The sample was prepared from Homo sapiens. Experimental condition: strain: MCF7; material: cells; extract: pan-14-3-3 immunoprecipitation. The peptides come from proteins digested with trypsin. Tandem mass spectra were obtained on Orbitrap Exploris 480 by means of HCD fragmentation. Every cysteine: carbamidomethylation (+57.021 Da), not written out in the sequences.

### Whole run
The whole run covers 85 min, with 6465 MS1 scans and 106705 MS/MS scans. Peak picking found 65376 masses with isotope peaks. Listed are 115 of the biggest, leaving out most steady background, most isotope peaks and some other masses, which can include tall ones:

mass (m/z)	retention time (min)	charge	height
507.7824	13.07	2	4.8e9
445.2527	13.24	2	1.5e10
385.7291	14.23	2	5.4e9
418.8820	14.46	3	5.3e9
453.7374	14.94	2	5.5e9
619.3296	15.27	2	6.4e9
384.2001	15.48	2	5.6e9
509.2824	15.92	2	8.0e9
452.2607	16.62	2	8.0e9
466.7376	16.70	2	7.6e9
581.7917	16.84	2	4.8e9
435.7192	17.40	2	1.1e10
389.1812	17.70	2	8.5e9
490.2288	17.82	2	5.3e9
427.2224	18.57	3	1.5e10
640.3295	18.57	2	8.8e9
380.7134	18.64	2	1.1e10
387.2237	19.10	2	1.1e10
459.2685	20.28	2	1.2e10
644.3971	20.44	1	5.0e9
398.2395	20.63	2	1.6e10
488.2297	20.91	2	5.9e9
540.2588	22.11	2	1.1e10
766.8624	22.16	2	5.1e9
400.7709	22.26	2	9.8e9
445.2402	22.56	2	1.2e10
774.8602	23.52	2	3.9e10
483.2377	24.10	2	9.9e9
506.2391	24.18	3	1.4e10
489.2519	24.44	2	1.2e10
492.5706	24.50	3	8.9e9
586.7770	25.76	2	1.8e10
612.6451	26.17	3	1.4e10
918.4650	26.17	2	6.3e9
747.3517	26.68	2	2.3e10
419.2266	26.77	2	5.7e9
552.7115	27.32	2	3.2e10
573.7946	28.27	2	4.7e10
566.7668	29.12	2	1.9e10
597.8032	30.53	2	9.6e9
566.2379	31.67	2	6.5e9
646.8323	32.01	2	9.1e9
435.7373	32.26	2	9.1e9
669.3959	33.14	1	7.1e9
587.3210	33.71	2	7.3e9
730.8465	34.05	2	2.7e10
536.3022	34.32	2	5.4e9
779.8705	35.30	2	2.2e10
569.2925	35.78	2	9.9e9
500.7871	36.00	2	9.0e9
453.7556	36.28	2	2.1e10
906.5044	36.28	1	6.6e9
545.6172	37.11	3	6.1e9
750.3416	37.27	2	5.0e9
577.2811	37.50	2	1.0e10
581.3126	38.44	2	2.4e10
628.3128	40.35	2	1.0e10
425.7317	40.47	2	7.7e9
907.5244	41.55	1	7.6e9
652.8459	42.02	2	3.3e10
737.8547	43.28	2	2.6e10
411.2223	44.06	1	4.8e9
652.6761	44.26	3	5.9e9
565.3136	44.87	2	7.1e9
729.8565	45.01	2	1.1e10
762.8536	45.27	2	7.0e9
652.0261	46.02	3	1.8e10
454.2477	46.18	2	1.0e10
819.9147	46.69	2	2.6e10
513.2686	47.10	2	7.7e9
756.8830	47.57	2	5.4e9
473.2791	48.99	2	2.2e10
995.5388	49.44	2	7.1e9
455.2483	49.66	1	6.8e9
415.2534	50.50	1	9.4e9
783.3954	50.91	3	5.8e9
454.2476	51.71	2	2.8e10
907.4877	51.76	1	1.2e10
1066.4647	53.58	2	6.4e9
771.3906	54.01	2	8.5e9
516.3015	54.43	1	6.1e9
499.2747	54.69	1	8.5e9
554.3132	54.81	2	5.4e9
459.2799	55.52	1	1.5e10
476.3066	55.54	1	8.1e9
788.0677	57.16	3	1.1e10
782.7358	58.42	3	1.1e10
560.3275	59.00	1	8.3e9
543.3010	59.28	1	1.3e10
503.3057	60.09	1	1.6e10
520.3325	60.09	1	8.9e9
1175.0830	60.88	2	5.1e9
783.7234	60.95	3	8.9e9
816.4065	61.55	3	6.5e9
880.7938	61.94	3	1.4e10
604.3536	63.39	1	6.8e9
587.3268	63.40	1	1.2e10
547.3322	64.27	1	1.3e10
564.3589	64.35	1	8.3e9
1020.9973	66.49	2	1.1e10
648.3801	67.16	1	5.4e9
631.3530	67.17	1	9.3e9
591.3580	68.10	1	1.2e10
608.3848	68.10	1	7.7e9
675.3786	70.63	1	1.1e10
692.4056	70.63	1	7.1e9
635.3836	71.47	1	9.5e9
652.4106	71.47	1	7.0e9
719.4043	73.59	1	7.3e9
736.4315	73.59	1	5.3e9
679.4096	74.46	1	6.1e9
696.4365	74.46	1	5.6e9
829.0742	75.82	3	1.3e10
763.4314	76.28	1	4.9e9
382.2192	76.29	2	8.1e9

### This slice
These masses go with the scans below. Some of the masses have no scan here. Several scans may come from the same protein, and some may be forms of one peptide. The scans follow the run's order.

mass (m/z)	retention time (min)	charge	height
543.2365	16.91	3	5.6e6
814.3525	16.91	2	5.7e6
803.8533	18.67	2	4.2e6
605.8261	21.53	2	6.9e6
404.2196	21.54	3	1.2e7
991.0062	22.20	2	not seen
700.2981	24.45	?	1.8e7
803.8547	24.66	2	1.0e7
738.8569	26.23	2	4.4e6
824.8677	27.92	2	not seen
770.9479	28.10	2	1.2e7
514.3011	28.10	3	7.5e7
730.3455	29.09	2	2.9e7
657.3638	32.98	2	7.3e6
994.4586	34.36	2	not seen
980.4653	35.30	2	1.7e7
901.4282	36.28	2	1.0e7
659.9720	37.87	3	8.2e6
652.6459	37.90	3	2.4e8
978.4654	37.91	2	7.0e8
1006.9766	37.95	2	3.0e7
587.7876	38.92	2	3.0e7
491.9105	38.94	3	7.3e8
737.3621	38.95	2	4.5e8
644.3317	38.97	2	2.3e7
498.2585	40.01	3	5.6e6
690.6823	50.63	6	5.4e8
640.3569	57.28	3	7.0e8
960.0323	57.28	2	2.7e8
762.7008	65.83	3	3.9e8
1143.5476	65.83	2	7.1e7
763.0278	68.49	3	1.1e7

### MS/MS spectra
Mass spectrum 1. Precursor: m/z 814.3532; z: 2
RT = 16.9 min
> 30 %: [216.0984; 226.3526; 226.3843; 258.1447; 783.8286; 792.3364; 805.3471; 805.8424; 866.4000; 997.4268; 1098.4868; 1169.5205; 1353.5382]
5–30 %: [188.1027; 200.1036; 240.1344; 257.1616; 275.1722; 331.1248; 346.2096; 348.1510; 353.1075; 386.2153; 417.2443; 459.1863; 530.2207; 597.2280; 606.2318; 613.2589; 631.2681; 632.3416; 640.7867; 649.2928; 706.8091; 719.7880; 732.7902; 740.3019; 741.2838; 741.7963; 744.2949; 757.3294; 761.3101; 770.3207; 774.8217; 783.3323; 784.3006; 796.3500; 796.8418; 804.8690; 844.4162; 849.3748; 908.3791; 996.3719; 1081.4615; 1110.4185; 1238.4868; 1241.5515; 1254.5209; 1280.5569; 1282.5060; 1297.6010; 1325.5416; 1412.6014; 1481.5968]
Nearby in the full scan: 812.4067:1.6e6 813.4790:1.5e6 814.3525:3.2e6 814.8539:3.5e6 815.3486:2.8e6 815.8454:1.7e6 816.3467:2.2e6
Labelled peaks: 275.1722 -> y2 +QK, 346.2096 -> y3 +A, 417.2443 -> y4 +A, 632.3416 -> y6 +NT, 866.4000 -> y8 +PD(+21.98), 1098.4868 -> y10 +TM, 1169.5205 -> y11 +A, 649.2928 -> y12^2 +Q, 1412.6014 -> y13 +D, 706.8091 -> y13^2, 757.3294 -> y14^2 +T, 216.0984 -> b2 +NT, 331.1248 -> b3 +D, 459.1863 -> b4 +Q, 530.2207 -> b5 +A, 631.2681 -> b6 +T, 996.3719 -> b9 +MPD(+21.98), 1110.4185 -> b10 +N, 1282.5060 -> b12 +TA, 1353.5382 -> b13 +A, 1481.5968 -> b14 +Q, 257.1616 -> y2-18, 258.1447 -> y2-17, 849.3748 -> y8-17, 1081.4615 -> y10-17, 1280.5569 -> y12-17, 640.7867 -> y12-17^2, 613.2589 -> b6-18, 744.2949 -> b7-18, 188.1027 -> a2, 1325.5416 -> a13, 805.3471 -> precursor-18^2, 805.8424 -> precursor-17^2, 200.1036 -> int QA, 353.1075 -> int D(+21.98)NT
Possible peptides: {"NTDQATMPDNTAAQK and a sodium ion in place of a proton (+21.982 Da), position not fixed by the fragments": "90%"}
From: Myosin-14 (MYH14, Q7Z406)

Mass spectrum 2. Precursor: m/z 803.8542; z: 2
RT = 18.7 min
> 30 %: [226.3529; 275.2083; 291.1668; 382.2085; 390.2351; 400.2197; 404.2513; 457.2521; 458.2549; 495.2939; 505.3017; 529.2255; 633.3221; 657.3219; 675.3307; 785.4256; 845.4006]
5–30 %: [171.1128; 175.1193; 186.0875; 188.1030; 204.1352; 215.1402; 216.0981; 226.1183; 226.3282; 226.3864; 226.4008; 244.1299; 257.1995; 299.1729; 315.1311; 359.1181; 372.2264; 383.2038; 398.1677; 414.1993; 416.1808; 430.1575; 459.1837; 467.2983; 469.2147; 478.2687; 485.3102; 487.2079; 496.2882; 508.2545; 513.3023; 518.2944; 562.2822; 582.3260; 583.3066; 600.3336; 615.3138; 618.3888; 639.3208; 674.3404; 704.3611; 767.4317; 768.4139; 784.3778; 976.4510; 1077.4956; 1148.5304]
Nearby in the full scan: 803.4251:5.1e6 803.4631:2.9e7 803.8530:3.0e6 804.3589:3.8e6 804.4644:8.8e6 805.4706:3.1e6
Relative to scan 1, this peptide measures about 21.00 Da lighter. Recurring here: that scan's b2 and b4. Moved by the same mass: scan 1's y8 to 845.4006, y10 to 1077.4956, y11 to 1148.5304.
Labelled peaks: 518.2944 -> y5, 633.3221 -> y6 +N(+0.98), 845.4006 -> y8 +PD, 976.4510 -> y9 +M, 1077.4956 -> y10 +T, 1148.5304 -> y11 +A, 216.0981 -> b2 +NT, 459.1837 -> b4 +DQ, 400.2197 -> y4-17, 615.3138 -> y6-18, 414.1993 -> y8-18^2, 188.1030 -> a2
Possible peptides: {"NTDQATMPDN(+0.98)TAAQK": "90%"}
From: Myosin-14 (MYH14, Q7Z406)

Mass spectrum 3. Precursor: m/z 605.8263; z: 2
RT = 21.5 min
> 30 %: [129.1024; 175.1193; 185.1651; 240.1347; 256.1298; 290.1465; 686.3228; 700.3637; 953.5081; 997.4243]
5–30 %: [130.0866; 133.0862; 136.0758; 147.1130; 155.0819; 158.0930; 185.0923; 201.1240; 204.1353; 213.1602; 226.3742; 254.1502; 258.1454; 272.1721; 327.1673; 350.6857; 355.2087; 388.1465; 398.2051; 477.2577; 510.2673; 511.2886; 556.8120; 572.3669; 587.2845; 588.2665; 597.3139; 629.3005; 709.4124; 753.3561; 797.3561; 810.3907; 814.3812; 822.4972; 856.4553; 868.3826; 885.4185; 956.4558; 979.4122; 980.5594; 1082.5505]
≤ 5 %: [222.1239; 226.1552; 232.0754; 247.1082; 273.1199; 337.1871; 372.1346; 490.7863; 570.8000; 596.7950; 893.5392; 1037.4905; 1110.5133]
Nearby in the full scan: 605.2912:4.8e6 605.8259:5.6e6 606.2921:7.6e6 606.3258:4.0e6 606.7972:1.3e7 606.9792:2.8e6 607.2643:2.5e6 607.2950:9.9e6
Labelled peaks: 175.1193 -> y1 +R, 700.3637 -> y6, 350.6857 -> y6^2, 856.4553 -> y8 +GV, 953.5081 -> y9 +P, 477.2577 -> y9^2, 1082.5505 -> y10 +E, 258.1454 -> b2 +KE, 511.2886 -> b5 +PGV, 158.0930 -> y1-17, 240.1347 -> b2-18, 337.1871 -> b3-18, 597.3139 -> precursor-17^2, 254.1502 -> int PGV
Possible peptides: {"KEPGVPGELER": "99%"}
From: Myosin-14 (MYH14, Q7Z406)
Probably mixed in: ACSAIHAVNLR/2 at m/z 606.32, with 232.0754 -> b2, 709.4124 -> y6, 810.3907 -> b8, 822.4972 -> y7, 893.5392 -> y8, 980.5594 -> y9

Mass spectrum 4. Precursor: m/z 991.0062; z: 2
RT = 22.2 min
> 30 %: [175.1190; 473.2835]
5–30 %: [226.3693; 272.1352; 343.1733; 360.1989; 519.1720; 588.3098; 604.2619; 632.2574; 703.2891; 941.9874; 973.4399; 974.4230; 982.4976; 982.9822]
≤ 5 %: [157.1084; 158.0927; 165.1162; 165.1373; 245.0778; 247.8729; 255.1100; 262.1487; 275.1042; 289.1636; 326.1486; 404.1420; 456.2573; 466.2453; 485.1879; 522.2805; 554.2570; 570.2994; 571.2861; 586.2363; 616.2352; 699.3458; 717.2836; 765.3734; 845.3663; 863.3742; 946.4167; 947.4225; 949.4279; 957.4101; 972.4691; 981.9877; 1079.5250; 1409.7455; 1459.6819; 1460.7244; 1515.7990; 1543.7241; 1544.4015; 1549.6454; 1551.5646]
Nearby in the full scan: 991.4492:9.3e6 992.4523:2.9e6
Labelled peaks: 175.1190 -> y1 +R, 466.2453 -> y4 +GAY, 522.2805 -> b4, 1515.7990 -> b13, 157.1084 -> y1-18, 158.0927 -> y1-17, 699.3458 -> b6-17, 981.9877 -> precursor-18^2, 982.4976 -> precursor-17^2
Possible peptides: {"RHEVPPHVYAVTEGAYR": "60%", "RDALHHQEARAGPPAAGAR": "5%"}
From: Myosin-14 (MYH14, Q7Z406), if the peptide is right

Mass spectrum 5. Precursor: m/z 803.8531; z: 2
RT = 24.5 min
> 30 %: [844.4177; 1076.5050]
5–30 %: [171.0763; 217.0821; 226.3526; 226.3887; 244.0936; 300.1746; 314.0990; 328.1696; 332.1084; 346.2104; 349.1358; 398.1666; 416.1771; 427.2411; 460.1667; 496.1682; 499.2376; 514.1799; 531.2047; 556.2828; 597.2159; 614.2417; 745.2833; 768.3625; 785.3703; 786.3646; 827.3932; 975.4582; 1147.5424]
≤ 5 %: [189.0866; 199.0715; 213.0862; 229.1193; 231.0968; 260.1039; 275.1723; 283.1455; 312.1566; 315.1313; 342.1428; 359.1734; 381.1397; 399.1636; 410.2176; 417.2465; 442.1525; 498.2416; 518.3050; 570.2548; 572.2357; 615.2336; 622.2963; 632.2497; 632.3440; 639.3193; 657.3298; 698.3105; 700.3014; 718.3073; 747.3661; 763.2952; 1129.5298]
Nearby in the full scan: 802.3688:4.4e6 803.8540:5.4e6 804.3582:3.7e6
Relative to scan 1, this peptide measures about 21.00 Da lighter. Recurring here: that scan's y2, y3, y4 and y6.
Labelled peaks: 275.1723 -> y2 +QK, 346.2104 -> y3 +A, 417.2465 -> y4 +A, 632.3440 -> y6 +NT, 747.3661 -> y7 +D, 844.4177 -> y8 +P, 975.4582 -> y9 +M, 1076.5050 -> y10 +T, 1147.5424 -> y11 +A, 217.0821 -> b2 +N(+0.98)T, 332.1084 -> b3 +D, 460.1667 -> b4 +Q, 531.2047 -> b5 +A, 632.2497 -> b6 +T, 763.2952 -> b7 +M, 827.3932 -> y8-17, 1129.5298 -> y11-18, 199.0715 -> b2-18, 314.0990 -> b3-18, 442.1525 -> b4-18, 514.1799 -> b5-17, 614.2417 -> b6-18, 615.2336 -> b6-17, 745.2833 -> b7-18, 189.0866 -> a2, 213.0862 -> int PD, 244.0936 -> int DQ, 315.1313 -> int DQA, 416.1771 -> int TDQA, 570.2548 -> int PDNTAA
Possible peptides: {"N(+0.98)TDQATMPDNTAAQK": "98%"}
From: Myosin-14 (MYH14, Q7Z406)

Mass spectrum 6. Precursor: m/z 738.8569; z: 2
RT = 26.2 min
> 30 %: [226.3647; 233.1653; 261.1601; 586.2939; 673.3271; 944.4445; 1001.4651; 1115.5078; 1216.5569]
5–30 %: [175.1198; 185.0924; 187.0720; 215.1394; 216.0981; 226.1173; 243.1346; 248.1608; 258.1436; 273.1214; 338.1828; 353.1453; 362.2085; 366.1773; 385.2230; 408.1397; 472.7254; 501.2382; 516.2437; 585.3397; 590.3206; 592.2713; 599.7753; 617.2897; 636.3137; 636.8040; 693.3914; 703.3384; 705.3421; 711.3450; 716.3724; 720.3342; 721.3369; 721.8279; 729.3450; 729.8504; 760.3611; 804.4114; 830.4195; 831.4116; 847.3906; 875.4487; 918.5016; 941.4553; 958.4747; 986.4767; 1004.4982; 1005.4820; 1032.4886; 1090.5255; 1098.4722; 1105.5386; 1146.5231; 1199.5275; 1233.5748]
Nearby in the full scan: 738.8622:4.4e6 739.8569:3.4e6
Labelled peaks: 175.1198 -> y1 +R, 586.2939 -> y5, 673.3271 -> y6 +S, 760.3611 -> y7 +S, 847.3906 -> y8 +S, 944.4445 -> y9 +P, 472.7254 -> y9^2, 1001.4651 -> y10 +G, 501.2382 -> y10^2, 1115.5078 -> y11 +N, 1216.5569 -> y12 +T, 261.1601 -> b2 +FL, 362.2085 -> b3 +T, 1199.5275 -> y12-17, 599.7753 -> y12-18^2, 516.2437 -> b5-17, 233.1653 -> a2, 729.8504 -> precursor-18^2, 185.0924 -> int PS, 215.1394 -> int LT, 216.0981 -> int TN, 273.1214 -> int TNG
Possible peptides: {"FLTNGPSSSPGQER": "99%"}
From: Myosin-14 (MYH14, Q7Z406)

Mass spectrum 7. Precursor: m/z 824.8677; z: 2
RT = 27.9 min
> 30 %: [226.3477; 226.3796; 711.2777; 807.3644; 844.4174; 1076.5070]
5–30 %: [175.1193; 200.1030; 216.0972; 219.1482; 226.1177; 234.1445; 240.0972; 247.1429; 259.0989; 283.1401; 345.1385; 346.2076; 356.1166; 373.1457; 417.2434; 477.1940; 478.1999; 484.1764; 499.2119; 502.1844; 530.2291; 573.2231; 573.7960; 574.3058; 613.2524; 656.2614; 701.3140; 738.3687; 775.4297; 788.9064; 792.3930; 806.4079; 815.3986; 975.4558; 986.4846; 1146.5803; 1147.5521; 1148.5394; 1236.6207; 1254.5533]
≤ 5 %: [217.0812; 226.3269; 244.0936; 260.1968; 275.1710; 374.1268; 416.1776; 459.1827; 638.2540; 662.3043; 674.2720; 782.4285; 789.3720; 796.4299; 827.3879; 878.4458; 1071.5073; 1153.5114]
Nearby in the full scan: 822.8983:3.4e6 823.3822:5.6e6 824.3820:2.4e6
Relative to scan 1, this peptide measures about 21.03 Da heavier. Shared peaks include scan 1's y2, y3 and y4.
Labelled peaks: 275.1710 -> y2 +QK, 346.2076 -> y3 +A, 417.2434 -> y4 +A, 844.4174 -> y8, 975.4558 -> y9 +M, 1076.5070 -> y10 +T, 1147.5521 -> y11 +A, 259.0989 -> b2 +(+43.01)-NT, 374.1268 -> b3 +D, 502.1844 -> b4 +Q, 573.2231 -> b5 +A, 674.2720 -> b6 +T, 827.3879 -> y8-17, 356.1166 -> b3-18, 484.1764 -> b4-18, 656.2614 -> b6-18, 345.1385 -> int TDQ, 416.1776 -> int TDQA, 499.2119 -> int PDNTA
Possible peptides: {"(+43.01)-NTDQATMPDNTAAQK": "80%"}
From: Myosin-14 (MYH14, Q7Z406), if the peptide is right

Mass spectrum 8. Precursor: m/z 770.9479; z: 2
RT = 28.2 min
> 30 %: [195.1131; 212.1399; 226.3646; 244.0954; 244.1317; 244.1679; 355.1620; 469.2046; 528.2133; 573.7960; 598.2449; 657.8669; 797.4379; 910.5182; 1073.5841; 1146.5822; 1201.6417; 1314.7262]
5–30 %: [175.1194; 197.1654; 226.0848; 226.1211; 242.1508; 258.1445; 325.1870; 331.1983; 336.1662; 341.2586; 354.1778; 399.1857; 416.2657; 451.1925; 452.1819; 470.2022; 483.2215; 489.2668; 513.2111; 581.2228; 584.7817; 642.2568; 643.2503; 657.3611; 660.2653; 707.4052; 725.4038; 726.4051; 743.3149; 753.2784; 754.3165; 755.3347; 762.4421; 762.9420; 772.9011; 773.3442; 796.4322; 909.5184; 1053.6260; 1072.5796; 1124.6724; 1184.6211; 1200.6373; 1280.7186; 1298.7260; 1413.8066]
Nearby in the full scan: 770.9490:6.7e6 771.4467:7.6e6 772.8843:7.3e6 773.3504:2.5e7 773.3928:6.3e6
Labelled peaks: 244.1679 -> y2 +PK, 331.1983 -> y3 +S, 489.2668 -> y5 +AS, 725.4038 -> y7 +HV, 796.4322 -> y8 +A, 909.5184 -> y9 +L, 1072.5796 -> y10 +Y, 1200.6373 -> y11 +Q, 657.3611 -> y12^2 +I, 341.2586 -> b3 +KVI, 762.4421 -> precursor-17^2
Possible peptides: {"KVIQYLAHVASSPK": "99%"}
From: Myosin-14 (MYH14, Q7Z406)

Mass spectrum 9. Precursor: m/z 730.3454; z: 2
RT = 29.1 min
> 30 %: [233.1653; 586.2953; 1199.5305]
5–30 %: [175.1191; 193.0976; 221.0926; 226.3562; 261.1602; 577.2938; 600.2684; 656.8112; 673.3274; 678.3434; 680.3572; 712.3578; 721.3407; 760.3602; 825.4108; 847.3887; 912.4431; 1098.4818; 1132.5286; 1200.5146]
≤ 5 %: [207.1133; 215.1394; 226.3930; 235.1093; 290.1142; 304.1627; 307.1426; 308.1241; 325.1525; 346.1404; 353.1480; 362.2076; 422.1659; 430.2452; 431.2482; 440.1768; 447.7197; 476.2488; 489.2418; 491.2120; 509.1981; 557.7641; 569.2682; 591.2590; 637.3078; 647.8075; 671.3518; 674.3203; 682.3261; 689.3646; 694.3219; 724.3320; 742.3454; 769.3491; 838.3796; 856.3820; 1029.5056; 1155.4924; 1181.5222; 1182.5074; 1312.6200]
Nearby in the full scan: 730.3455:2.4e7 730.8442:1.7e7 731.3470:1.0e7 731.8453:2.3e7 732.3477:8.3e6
Against scan 6, this peptide measures about 17.02 Da lighter. Shared peaks include scan 6's b2, b3, y1, y5, y6, y7 and y8. Moved by the same mass: that scan's y11 to 1098.4818, y12 to 1199.5305.
Labelled peaks: 175.1191 -> y1 +R, 304.1627 -> y2 +E, 489.2418 -> y4 +GQ, 586.2953 -> y5 +P, 673.3274 -> y6 +S, 760.3602 -> y7 +S, 847.3887 -> y8 +S, 1098.4818 -> y11 +N(-17.03)GP, 1199.5305 -> y12 +T, 600.2684 -> y12^2, 1312.6200 -> y13 +L, 656.8112 -> y13^2, 261.1602 -> b2 +FL, 362.2076 -> b3 +T, 569.2682 -> y5-17, 742.3454 -> y7-18, 1181.5222 -> y12-18, 1182.5074 -> y12-17, 591.2590 -> y12-18^2, 647.8075 -> y13-18^2, 682.3261 -> b7-18, 769.3491 -> b8-18, 856.3820 -> b9-18, 233.1653 -> a2, 721.3407 -> precursor-18^2, 215.1394 -> int LT, 353.1480 -> int TN(-17.03)GP
Possible peptides: {"FLTN(-17.03)GPSSSPGQER": "55%"}
From: Myosin-14 (MYH14, Q7Z406), if the peptide is right

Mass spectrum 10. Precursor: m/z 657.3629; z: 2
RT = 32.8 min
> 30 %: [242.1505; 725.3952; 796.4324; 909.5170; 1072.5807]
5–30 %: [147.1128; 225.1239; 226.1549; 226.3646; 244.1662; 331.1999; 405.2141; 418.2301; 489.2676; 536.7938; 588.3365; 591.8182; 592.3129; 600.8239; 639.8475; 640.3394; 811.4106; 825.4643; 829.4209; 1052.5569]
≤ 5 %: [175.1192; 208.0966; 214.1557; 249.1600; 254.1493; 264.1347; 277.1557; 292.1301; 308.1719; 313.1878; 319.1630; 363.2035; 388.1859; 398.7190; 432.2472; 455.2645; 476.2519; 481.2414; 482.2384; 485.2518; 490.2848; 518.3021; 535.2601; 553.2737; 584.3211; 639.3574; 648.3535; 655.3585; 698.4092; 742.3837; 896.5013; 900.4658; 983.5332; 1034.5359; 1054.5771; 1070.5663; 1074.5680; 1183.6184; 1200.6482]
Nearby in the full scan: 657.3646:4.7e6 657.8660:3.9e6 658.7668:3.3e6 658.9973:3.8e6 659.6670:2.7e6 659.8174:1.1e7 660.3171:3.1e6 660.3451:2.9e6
Compared with scan 8, this peptide measures about 227.17 Da lighter. The peaks in common include scan 8's y2, y3, y5, y7, y8, y9, y10 and y11.
Labelled peaks: 147.1128 -> y1 +K, 244.1662 -> y2 +P, 331.1999 -> y3 +S, 418.2301 -> y4 +S, 489.2676 -> y5 +A, 588.3365 -> y6 +V, 725.3952 -> y7 +H, 363.2035 -> y7^2, 796.4324 -> y8 +A, 398.7190 -> y8^2, 909.5170 -> y9 +L, 455.2645 -> y9^2, 1072.5807 -> y10 +Y, 536.7938 -> y10^2, 1200.6482 -> y11 +Q, 600.8239 -> y11^2, 242.1505 -> b2 +IQ, 405.2141 -> b3 +Y, 518.3021 -> b4 +L, 825.4643 -> b7 +AHV, 896.5013 -> b8 +A, 983.5332 -> b9 +S, 1070.5663 -> b10 +S, 226.1549 -> y2-18, 313.1878 -> y3-18, 1054.5771 -> y10-18, 1183.6184 -> y11-17, 591.8182 -> y11-18^2, 592.3129 -> y11-17^2, 225.1239 -> b2-17, 388.1859 -> b3-17, 1052.5569 -> b10-18, 214.1557 -> a2, 249.1600 -> int YL-28, 264.1347 -> int QY-28, 277.1557 -> int YL, 292.1301 -> int QY, 308.1719 -> int AHV, 476.2519 -> int QYLA, 485.2518 -> int YLAH
Possible peptides: {"IQYLAHVASSPK": "99%"}
From: Myosin-14 (MYH14, Q7Z406)

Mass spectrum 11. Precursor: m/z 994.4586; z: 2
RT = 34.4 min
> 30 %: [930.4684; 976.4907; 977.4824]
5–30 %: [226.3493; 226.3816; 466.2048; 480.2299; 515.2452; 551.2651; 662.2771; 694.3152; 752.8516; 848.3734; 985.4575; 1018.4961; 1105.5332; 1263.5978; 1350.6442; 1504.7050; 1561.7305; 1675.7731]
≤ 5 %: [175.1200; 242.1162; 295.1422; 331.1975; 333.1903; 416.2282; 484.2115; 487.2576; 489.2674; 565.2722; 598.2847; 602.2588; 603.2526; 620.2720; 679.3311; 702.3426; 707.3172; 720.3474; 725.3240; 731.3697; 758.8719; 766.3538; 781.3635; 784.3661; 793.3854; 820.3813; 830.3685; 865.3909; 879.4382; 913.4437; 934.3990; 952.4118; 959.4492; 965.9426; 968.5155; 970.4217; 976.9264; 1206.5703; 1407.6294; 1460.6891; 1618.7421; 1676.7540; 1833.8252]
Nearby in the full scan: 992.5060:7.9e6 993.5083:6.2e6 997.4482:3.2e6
Labelled peaks: 175.1200 -> y1 +R, 565.2722 -> y4 +W(+31.99)TA, 694.3152 -> y5 +E, 793.3854 -> y6 +V, 1018.4961 -> y8 +PQ, 1105.5332 -> y9 +S, 1206.5703 -> y10 +T, 1263.5978 -> y11 +G, 1350.6442 -> y12 +S, 1407.6294 -> y13 +G, 1504.7050 -> y14 +P, 752.8516 -> y14^2, 1561.7305 -> y15 +G, 781.3635 -> y15^2, 1618.7421 -> y16 +G, 1675.7731 -> y17 +G, 1833.8252 -> y19 +SA, 965.9426 -> y20^2 +P, 242.1162 -> b3 +GPS, 484.2115 -> b7, 725.3240 -> b10 +PGS, 970.4217 -> b13 +GTS, 295.1422 -> b4-18, 466.2048 -> b7-18, 620.2720 -> b9-18, 707.3172 -> b10-18, 865.3909 -> b12-18, 952.4118 -> b13-18, 985.4575 -> precursor-18^2
Possible peptides: {"GPSAGGGPGSGTSPQVEW(+31.99)TAR": "85%"}
From: Myosin-14 (MYH14, Q7Z406)

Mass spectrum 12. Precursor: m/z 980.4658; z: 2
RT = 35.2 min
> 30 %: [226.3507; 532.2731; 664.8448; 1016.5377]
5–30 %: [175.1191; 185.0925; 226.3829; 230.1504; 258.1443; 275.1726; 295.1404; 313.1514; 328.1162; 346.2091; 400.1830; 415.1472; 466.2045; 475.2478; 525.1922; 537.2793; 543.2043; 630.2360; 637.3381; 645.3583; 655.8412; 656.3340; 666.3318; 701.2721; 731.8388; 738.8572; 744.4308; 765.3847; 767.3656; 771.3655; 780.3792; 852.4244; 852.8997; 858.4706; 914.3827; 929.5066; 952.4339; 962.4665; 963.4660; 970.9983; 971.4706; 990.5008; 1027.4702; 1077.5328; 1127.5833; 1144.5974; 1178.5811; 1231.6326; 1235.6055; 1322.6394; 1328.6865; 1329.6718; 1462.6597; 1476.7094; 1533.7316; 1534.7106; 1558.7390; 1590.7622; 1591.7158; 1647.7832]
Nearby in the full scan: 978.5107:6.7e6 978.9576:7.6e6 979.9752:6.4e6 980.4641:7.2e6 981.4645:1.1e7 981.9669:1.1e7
Relative to scan 11, this peptide measures about 27.99 Da lighter. Recurring here: that scan's y1. Moved by the same mass: that scan's y4 to 537.2793, y6 to 765.3847, y8 to 990.5008, y9 to 1077.5328, y10 to 1178.5811.
Labelled peaks: 175.1191 -> y1 +R, 537.2793 -> y4 +W(+3.99)TA, 765.3847 -> y6 +VE, 990.5008 -> y8 +PQ, 1077.5328 -> y9 +S, 1178.5811 -> y10 +T, 1235.6055 -> y11 +G, 1322.6394 -> y12 +S, 1476.7094 -> y14 +PG, 738.8572 -> y14^2, 1533.7316 -> y15 +G, 767.3656 -> y15^2, 1590.7622 -> y16 +G, 1647.7832 -> y17 +G, 313.1514 -> b4, 295.1404 -> b4-18, 466.2045 -> b7-18, 400.1830 -> int PGSGT
Possible peptides: {"GPSAGGGPGSGTSPQVEW(+3.99)TAR": "85%"}
From: Myosin-14 (MYH14, Q7Z406)

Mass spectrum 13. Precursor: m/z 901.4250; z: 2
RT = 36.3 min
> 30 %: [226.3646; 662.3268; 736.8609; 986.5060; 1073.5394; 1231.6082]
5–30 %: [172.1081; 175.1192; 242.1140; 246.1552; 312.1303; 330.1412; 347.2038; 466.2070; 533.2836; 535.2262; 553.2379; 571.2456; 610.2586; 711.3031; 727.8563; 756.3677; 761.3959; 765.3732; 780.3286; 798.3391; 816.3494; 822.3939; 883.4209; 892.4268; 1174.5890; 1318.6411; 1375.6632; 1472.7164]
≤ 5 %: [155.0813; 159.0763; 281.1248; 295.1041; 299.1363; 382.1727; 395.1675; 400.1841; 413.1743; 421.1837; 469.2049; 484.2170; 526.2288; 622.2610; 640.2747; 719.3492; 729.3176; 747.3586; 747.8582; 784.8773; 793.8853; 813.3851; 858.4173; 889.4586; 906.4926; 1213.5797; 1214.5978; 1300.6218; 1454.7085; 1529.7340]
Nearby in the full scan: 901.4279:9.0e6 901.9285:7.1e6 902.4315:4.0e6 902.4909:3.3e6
Against scan 12, the neutral mass is about 158.08 Da lighter. The peaks in common include that scan's y1. Shifted by that mass: scan 12's y14 to 1318.6411 (y12 here), y15 to 1375.6632 (y13 here).
Labelled peaks: 175.1192 -> y1 +R, 246.1552 -> y2 +A, 347.2038 -> y3 +T, 533.2836 -> y4 +W, 662.3268 -> y5 +E, 761.3959 -> y6 +V, 889.4586 -> y7 +Q, 986.5060 -> y8 +P, 1073.5394 -> y9 +S, 1174.5890 -> y10 +T, 1231.6082 -> y11 +G, 1318.6411 -> y12 +S, 1375.6632 -> y13 +G, 1472.7164 -> y14 +P, 736.8609 -> y14^2, 1529.7340 -> y15 +G, 765.3732 -> y15^2, 793.8853 -> y16^2 +G, 822.3939 -> y17^2 +G, 159.0763 -> b2 +SA, 330.1412 -> b5 +GGG, 484.2170 -> b7 +PG, 571.2456 -> b8 +S, 729.3176 -> b10 +GT, 816.3494 -> b11 +S, 1300.6218 -> y12-18, 1454.7085 -> y14-18, 727.8563 -> y14-18^2, 756.3677 -> y15-18^2, 784.8773 -> y16-18^2, 813.3851 -> y17-18^2, 312.1303 -> b5-18, 466.2070 -> b7-18, 553.2379 -> b8-18, 610.2586 -> b9-18, 711.3031 -> b10-18, 798.3391 -> b11-18, 892.4268 -> precursor-18^2, 155.0813 -> int GP, 242.1140 -> int PGS, 299.1363 -> int GPGS, 400.1841 -> int PGSGT
Possible peptides: {"SAGGGPGSGTSPQVEWTAR": "99%"}
From: Myosin-14 (MYH14, Q7Z406)

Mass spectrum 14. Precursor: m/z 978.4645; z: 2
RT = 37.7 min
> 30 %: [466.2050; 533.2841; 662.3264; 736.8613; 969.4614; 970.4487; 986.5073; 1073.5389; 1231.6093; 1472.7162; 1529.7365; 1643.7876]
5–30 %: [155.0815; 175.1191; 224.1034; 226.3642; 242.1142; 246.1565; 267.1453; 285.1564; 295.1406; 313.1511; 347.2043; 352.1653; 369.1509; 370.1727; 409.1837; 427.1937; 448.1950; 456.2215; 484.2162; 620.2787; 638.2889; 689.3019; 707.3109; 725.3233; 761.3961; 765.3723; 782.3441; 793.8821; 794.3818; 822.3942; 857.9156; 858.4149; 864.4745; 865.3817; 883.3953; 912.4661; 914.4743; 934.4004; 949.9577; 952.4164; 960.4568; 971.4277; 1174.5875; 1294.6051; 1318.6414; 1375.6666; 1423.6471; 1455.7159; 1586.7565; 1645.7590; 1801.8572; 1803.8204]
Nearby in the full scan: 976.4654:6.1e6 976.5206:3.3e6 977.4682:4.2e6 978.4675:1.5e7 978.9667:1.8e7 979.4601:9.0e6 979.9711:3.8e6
Compared with scan 12, the neutral mass is about 4.00 Da lighter. Recurring here: scan 12's b4 and y1. Moved by the same mass: scan 12's y4 to 533.2841, y6 to 761.3961, y8 to 986.5073, y9 to 1073.5389, y10 to 1174.5875.
Labelled peaks: 175.1191 -> y1 +R, 246.1565 -> y2 +A, 347.2043 -> y3 +T, 533.2841 -> y4 +W, 662.3264 -> y5 +E, 761.3961 -> y6 +V, 986.5073 -> y8 +PQ, 1073.5389 -> y9 +S, 1174.5875 -> y10 +T, 1231.6093 -> y11 +G, 1318.6414 -> y12 +S, 1375.6666 -> y13 +G, 1472.7162 -> y14 +P, 736.8613 -> y14^2, 1529.7365 -> y15 +G, 765.3723 -> y15^2, 1586.7565 -> y16 +G, 793.8821 -> y16^2, 1643.7876 -> y17 +G, 822.3942 -> y17^2, 857.9156 -> y18^2 +A, 1801.8572 -> y19 +S, 949.9577 -> y20^2 +P, 155.0815 -> b2 +GP, 242.1142 -> b3 +S, 313.1511 -> b4 +A, 370.1727 -> b5 +G, 427.1937 -> b6 +G, 484.2162 -> b7 +G, 638.2889 -> b9 +PG, 725.3233 -> b10 +S, 782.3441 -> b11 +G, 883.3953 -> b12 +T, 1294.6051 -> b16, 1423.6471 -> b17 +E, 224.1034 -> b3-18, 295.1406 -> b4-18, 352.1653 -> b5-18, 409.1837 -> b6-18, 466.2050 -> b7-18, 620.2787 -> b9-18, 707.3109 -> b10-18, 865.3817 -> b12-18, 952.4164 -> b13-18, 285.1564 -> a4, 456.2215 -> a7, 969.4614 -> precursor-18^2, 794.3818 -> y16^2+i, 858.4149 -> y18^2+i
Possible peptides: {"GPSAGGGPGSGTSPQVEWTAR": "99%"}
From: Myosin-14 (MYH14, Q7Z406)

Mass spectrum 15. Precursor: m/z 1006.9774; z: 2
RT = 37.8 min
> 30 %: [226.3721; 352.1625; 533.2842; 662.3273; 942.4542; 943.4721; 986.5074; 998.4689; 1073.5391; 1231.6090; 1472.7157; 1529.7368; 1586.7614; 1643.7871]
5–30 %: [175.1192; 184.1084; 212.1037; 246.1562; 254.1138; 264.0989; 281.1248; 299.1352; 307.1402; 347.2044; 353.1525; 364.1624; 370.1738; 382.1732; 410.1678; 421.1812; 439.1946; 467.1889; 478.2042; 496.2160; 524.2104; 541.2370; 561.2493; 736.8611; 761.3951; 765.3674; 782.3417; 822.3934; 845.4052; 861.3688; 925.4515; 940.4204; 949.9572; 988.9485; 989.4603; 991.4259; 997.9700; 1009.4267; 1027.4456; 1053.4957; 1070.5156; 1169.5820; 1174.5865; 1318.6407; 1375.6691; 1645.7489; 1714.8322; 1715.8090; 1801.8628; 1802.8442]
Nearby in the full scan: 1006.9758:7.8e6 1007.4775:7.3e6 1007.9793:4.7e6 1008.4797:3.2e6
Labelled peaks: none
Possible peptides: unknown

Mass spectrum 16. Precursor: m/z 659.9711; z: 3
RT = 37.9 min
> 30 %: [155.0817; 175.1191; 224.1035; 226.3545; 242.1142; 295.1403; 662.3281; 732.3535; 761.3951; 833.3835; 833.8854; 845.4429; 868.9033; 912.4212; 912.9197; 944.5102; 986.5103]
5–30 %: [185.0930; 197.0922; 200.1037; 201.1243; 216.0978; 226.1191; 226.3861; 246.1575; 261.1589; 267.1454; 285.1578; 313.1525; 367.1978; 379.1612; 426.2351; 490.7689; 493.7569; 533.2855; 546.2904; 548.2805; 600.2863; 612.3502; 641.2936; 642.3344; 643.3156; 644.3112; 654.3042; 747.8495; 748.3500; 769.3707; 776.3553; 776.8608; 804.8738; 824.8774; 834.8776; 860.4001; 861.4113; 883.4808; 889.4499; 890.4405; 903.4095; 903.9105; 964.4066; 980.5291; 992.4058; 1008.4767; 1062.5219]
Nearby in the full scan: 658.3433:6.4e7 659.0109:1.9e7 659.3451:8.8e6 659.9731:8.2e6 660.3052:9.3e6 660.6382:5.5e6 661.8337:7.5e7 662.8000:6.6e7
Labelled peaks: none
Possible peptides: none found

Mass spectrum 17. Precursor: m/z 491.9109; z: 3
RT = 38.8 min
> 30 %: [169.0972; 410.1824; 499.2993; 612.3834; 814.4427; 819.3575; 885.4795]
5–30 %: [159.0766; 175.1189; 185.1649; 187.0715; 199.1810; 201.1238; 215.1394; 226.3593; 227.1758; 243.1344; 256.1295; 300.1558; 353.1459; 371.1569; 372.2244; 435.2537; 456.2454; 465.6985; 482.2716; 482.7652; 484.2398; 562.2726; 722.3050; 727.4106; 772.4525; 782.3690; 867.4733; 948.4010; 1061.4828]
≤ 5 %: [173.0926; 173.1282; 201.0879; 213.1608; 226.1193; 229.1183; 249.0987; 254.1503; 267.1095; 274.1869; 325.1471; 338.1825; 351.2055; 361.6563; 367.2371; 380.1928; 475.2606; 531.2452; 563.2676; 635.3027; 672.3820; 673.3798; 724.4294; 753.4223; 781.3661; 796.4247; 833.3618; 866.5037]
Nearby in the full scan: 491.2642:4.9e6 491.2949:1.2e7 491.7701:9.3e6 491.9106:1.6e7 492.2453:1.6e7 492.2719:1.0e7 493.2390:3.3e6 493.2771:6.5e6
Labelled peaks: 175.1189 -> y1 +R, 338.1825 -> y2 +Y, 562.2726 -> y4 +SH, 722.3050 -> y5 +C, 361.6563 -> y5^2, 819.3575 -> y6 +P, 410.1824 -> y6^2, 948.4010 -> y7 +E, 1061.4828 -> y8 +L, 531.2452 -> y8^2, 187.0715 -> b2 +AD, 300.1558 -> b3 +L, 353.1459 -> y5-17^2, 465.6985 -> y7-18^2, 159.0766 -> a2
Possible peptides: {"ADLLLEPCSHYR": "99%"}
From: Myosin-14 (MYH14, Q7Z406)

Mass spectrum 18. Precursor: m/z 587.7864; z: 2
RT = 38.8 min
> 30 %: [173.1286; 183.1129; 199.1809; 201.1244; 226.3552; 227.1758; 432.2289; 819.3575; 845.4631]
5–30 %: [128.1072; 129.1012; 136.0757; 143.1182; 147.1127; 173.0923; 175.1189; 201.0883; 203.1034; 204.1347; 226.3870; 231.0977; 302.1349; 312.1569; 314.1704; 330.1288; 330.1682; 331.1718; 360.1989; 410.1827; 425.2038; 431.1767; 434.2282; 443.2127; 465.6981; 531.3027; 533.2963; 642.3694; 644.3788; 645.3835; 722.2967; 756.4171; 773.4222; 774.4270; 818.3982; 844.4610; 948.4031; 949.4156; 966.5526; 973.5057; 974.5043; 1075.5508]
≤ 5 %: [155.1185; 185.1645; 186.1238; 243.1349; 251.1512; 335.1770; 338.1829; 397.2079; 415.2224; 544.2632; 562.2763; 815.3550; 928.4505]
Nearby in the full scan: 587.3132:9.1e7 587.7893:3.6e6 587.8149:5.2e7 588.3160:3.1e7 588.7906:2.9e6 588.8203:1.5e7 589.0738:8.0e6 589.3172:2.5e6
Relative to scan 17, this peptide measures about 299.15 Da lighter. The two peak together, so the shorter may have broken off the longer in the ion source. The peaks in common include scan 17's y1, y2, y4, y6, y6^2 and y7.
Labelled peaks: 175.1189 -> y1 +R, 338.1829 -> y2 +Y, 562.2763 -> y4 +SH, 819.3575 -> y6 +PC, 410.1827 -> y6^2, 948.4031 -> y7 +E, 227.1758 -> b2 +LL, 544.2632 -> y4-18, 465.6981 -> y7-18^2, 199.1809 -> a2, 136.0757 -> immonium Y
Possible peptides: {"LLEPCSHYR": "99%"}
From: Myosin-14 (MYH14, Q7Z406)

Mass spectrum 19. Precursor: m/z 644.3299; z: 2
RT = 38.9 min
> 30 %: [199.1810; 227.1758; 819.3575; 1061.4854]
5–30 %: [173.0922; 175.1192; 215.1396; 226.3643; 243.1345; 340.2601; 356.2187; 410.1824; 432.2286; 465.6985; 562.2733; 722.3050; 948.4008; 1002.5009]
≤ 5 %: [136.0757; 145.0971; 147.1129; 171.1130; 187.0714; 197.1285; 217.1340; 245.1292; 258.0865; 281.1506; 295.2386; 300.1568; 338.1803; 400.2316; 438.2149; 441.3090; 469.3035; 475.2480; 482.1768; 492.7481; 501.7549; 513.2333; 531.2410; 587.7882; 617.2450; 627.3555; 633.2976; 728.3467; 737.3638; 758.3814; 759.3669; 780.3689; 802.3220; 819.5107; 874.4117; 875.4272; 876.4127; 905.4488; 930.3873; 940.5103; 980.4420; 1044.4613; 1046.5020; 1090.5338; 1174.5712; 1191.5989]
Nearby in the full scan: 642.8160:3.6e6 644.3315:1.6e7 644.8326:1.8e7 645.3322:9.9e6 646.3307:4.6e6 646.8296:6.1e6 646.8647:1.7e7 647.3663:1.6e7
Compared with scan 18, this peptide measures about 113.09 Da heavier. Shared peaks include scan 18's b2, y1, y2, y4, y6, y6^2 and y7.
Labelled peaks: 175.1192 -> y1 +R, 338.1803 -> y2 +Y, 562.2733 -> y4 +SH, 722.3050 -> y5 +C, 819.3575 -> y6 +P, 410.1824 -> y6^2, 948.4008 -> y7 +E, 1061.4854 -> y8 +L, 531.2410 -> y8^2, 1174.5712 -> y9 +L, 587.7882 -> y9^2, 227.1758 -> b2 +LL, 340.2601 -> b3 +L, 469.3035 -> b4 +E, 930.3873 -> y7-18, 465.6985 -> y7-18^2, 1044.4613 -> y8-17, 199.1810 -> a2, 441.3090 -> a4, 215.1396 -> int LE-28, 243.1345 -> int LE, 356.2187 -> int LLE, 136.0757 -> immonium Y
Possible peptides: {"LLLEPCSHYR": "99%"}
From: Myosin-14 (MYH14, Q7Z406)

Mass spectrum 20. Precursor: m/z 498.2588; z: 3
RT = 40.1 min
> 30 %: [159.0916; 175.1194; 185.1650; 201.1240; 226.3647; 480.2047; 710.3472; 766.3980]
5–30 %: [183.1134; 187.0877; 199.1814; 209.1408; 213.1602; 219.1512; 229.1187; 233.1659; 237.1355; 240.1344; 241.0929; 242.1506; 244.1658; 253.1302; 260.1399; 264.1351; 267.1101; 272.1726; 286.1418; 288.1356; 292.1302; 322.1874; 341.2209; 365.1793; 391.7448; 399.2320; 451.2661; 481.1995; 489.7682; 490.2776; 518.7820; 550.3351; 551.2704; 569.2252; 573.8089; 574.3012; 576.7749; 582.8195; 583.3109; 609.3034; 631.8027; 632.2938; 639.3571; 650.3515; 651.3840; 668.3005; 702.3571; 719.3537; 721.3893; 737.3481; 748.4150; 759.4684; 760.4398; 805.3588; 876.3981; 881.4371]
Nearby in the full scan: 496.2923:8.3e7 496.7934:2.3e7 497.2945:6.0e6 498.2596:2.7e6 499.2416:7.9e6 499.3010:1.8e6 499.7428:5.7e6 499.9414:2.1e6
Labelled peaks: 244.1658 -> y2 +PK, 668.3005 -> y6, 805.3588 -> y7 +H, 876.3981 -> y8 +A, 576.7749 -> y10^2 +YL, 213.1602 -> b2 +VI, 341.2209 -> b3 +Q, 631.8027 -> y11-18^2, 632.2938 -> y11-17^2, 489.7682 -> b9-17^2, 185.1650 -> a2, 322.1874 -> int LAH
Possible peptides: {"VIQYLAHVASS(+79.97)PK": "80%", "VIQYLAHVAS(+79.97)SPK": "20%"}
From: Myosin-14 (MYH14, Q7Z406)

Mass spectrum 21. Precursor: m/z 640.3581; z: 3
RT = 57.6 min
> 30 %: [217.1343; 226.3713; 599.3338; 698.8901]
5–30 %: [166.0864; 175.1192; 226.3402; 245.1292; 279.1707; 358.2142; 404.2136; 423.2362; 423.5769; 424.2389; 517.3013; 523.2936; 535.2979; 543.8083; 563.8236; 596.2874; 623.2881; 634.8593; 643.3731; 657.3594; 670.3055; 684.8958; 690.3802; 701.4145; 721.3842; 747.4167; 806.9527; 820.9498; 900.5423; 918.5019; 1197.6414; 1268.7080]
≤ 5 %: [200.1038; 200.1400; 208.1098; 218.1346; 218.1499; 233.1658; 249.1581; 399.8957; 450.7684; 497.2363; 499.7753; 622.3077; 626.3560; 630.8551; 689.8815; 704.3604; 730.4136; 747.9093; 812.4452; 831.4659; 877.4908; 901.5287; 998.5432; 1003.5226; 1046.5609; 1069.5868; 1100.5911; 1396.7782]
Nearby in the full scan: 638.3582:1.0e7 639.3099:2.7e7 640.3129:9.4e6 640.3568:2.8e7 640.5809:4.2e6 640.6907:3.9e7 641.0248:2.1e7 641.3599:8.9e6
Labelled peaks: 166.0864 -> y1 +F, 279.1707 -> y2 +L, 523.2936 -> y4 +PF, 200.1400 -> b2 +KA, 900.5423 -> b9, 563.8236 -> b11^2 +PE, 1268.7080 -> b13 +AA, 634.8593 -> b13^2, 1396.7782 -> b14 +Q, 698.8901 -> b14^2, 747.4167 -> b15^2 +P, 820.9498 -> b16^2 +F, 877.4908 -> b17^2 +L, 1197.6414 -> y11-18, 689.8815 -> b14-18^2, 690.3802 -> b14-17^2, 812.4452 -> b16-17^2, 200.1038 -> int AQ, 217.1343 -> int PF-28, 245.1292 -> int PF, 358.2142 -> int PFL, 497.2363 -> int PEAAQ
Possible peptides: {"KAPPRPGPVPEAAQPFLF": "99%"}
From: Myosin-14 (MYH14, Q7Z406)

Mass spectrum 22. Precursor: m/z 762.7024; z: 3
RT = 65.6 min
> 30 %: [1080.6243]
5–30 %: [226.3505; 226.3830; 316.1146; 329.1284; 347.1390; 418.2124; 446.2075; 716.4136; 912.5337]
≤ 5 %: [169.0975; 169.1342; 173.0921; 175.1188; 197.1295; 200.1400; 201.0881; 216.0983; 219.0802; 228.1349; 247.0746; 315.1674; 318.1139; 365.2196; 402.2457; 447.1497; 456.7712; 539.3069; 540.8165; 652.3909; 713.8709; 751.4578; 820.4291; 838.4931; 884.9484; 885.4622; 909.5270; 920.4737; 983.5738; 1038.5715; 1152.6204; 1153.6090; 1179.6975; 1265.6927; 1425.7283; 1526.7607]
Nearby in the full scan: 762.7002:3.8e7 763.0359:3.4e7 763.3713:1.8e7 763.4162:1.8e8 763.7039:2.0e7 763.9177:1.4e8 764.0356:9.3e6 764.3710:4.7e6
Labelled peaks: 175.1188 -> y1 +R, 402.2457 -> y3 +NL, 539.3069 -> y4 +H, 652.3909 -> y5 +L, 751.4578 -> y6 +V, 838.4931 -> y7 +S, 909.5270 -> y8 +A, 1038.5715 -> y9 +E, 1152.6204 -> y10 +N, 1265.6927 -> y11 +L, 1425.7283 -> y12 +C, 1526.7607 -> y13 +T, 820.4291 -> y14^2 +L, 884.9484 -> y15^2 +E, 920.4737 -> y16^2 +A, 201.0881 -> b2 +AE, 316.1146 -> b3 +D, 447.1497 -> b4 +M, 173.0921 -> a2
Possible peptides: {"AEDMAELTCLNEASVLHNLR": "99%"}
From: Myosin-14 (MYH14, Q7Z406)

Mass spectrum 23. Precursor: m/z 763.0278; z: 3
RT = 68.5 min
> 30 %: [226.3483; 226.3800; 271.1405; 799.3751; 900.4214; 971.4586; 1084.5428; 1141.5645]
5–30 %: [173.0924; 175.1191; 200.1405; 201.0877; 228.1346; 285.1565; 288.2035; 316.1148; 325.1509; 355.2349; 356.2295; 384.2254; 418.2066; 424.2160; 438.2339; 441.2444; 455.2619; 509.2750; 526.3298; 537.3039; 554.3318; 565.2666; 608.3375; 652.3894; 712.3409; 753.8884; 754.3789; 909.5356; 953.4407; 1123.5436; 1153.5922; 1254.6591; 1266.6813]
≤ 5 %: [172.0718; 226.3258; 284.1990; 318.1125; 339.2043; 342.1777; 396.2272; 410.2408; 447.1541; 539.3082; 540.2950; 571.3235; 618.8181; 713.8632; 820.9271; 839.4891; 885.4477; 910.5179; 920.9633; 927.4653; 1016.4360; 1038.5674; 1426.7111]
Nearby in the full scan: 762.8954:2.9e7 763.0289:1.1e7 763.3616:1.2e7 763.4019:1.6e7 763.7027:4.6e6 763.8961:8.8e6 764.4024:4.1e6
Compared with scan 22, this peptide measures about 0.98 Da heavier. Recurring here: that scan's b2, b3, b4, y1, y4, y5, y8 and y9. Moved by the same mass, divided by the ion's charge: scan 22's y10 to 1153.5922, y11 to 1266.6813, y12 to 1426.7111, y14^2 to 820.9271, y15^2 to 885.4477.
Labelled peaks: 175.1191 -> y1 +R, 288.2035 -> y2 +L, 539.3082 -> y4 +HN, 652.3894 -> y5 +L, 909.5356 -> y8 +ASV, 455.2619 -> y8^2, 1038.5674 -> y9 +E, 1153.5922 -> y10 +N(+0.98), 1266.6813 -> y11 +L, 1426.7111 -> y12 +C, 713.8632 -> y12^2, 820.9271 -> y14^2 +LT, 885.4477 -> y15^2 +E, 920.9633 -> y16^2 +A, 201.0877 -> b2 +AE, 316.1148 -> b3 +D, 447.1541 -> b4 +M, 173.0924 -> a2
Possible peptides: {"AEDMAELTCLN(+0.98)EASVLHNLR": "98%"}
From: Myosin-14 (MYH14, Q7Z406)

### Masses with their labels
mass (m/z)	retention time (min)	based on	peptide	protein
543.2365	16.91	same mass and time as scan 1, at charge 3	NTDQATMPDNTAAQK plus a sodium ion in place of a proton (+21.982 Da), site not determined	MYH14
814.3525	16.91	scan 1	NTDQATMPDNTAAQK with a sodium ion in place of a proton (+21.982 Da) (unlocalised)	MYH14
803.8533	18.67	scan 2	NTDQATMPDN(+0.98)TAAQK	MYH14
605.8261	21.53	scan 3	KEPGVPGELER	MYH14
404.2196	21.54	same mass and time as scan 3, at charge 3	KEPGVPGELER	MYH14
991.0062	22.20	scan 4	RHEVPPHVYAVTEGAYR (uncertain)	MYH14, if the peptide is right
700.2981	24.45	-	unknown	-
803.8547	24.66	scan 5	N(+0.98)TDQATMPDNTAAQK	MYH14
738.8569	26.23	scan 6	FLTNGPSSSPGQER	MYH14
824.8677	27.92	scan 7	(+43.01)-NTDQATMPDNTAAQK (uncertain)	MYH14, if the peptide is right
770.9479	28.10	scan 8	KVIQYLAHVASSPK	MYH14
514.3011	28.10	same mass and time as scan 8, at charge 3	KVIQYLAHVASSPK	MYH14
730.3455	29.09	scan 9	FLTN(-17.03)GPSSSPGQER (uncertain)	MYH14, if the peptide is right
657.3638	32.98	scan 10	IQYLAHVASSPK	MYH14
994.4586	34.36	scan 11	GPSAGGGPGSGTSPQVEW(+31.99)TAR	MYH14
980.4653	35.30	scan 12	GPSAGGGPGSGTSPQVEW(+3.99)TAR	MYH14
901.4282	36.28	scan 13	SAGGGPGSGTSPQVEWTAR	MYH14
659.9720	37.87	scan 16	unknown	-
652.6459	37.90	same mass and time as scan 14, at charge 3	GPSAGGGPGSGTSPQVEWTAR	MYH14
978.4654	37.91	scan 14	GPSAGGGPGSGTSPQVEWTAR	MYH14
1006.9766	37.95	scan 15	unknown	-
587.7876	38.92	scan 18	LLEPCSHYR	MYH14
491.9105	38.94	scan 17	ADLLLEPCSHYR	MYH14
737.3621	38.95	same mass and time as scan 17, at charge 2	ADLLLEPCSHYR	MYH14
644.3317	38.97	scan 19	LLLEPCSHYR	MYH14
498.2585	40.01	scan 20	VIQYLAHVASS(+79.97)PK (site uncertain)	MYH14
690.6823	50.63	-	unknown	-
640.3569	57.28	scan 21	KAPPRPGPVPEAAQPFLF	MYH14
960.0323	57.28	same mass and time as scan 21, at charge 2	KAPPRPGPVPEAAQPFLF	MYH14
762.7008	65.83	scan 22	AEDMAELTCLNEASVLHNLR	MYH14
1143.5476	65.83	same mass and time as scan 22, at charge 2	AEDMAELTCLNEASVLHNLR	MYH14
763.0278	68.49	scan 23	AEDMAELTCLN(+0.98)EASVLHNLR	MYH14

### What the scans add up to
- Scans 1, 2, 3, 5, 6, 8, 10, 11, 12, 13, 14, 17, 18, 19, 20, 21, 22 and 23: 13 peptides of Myosin-14 (MYH14, Q7Z406). These scans cover residues 12-29, 33-53, 107-126, 210-223, 226-236, 317-342 and 385-399 of its 1995 residues. Scans 4, 7 and 9 may belong here too.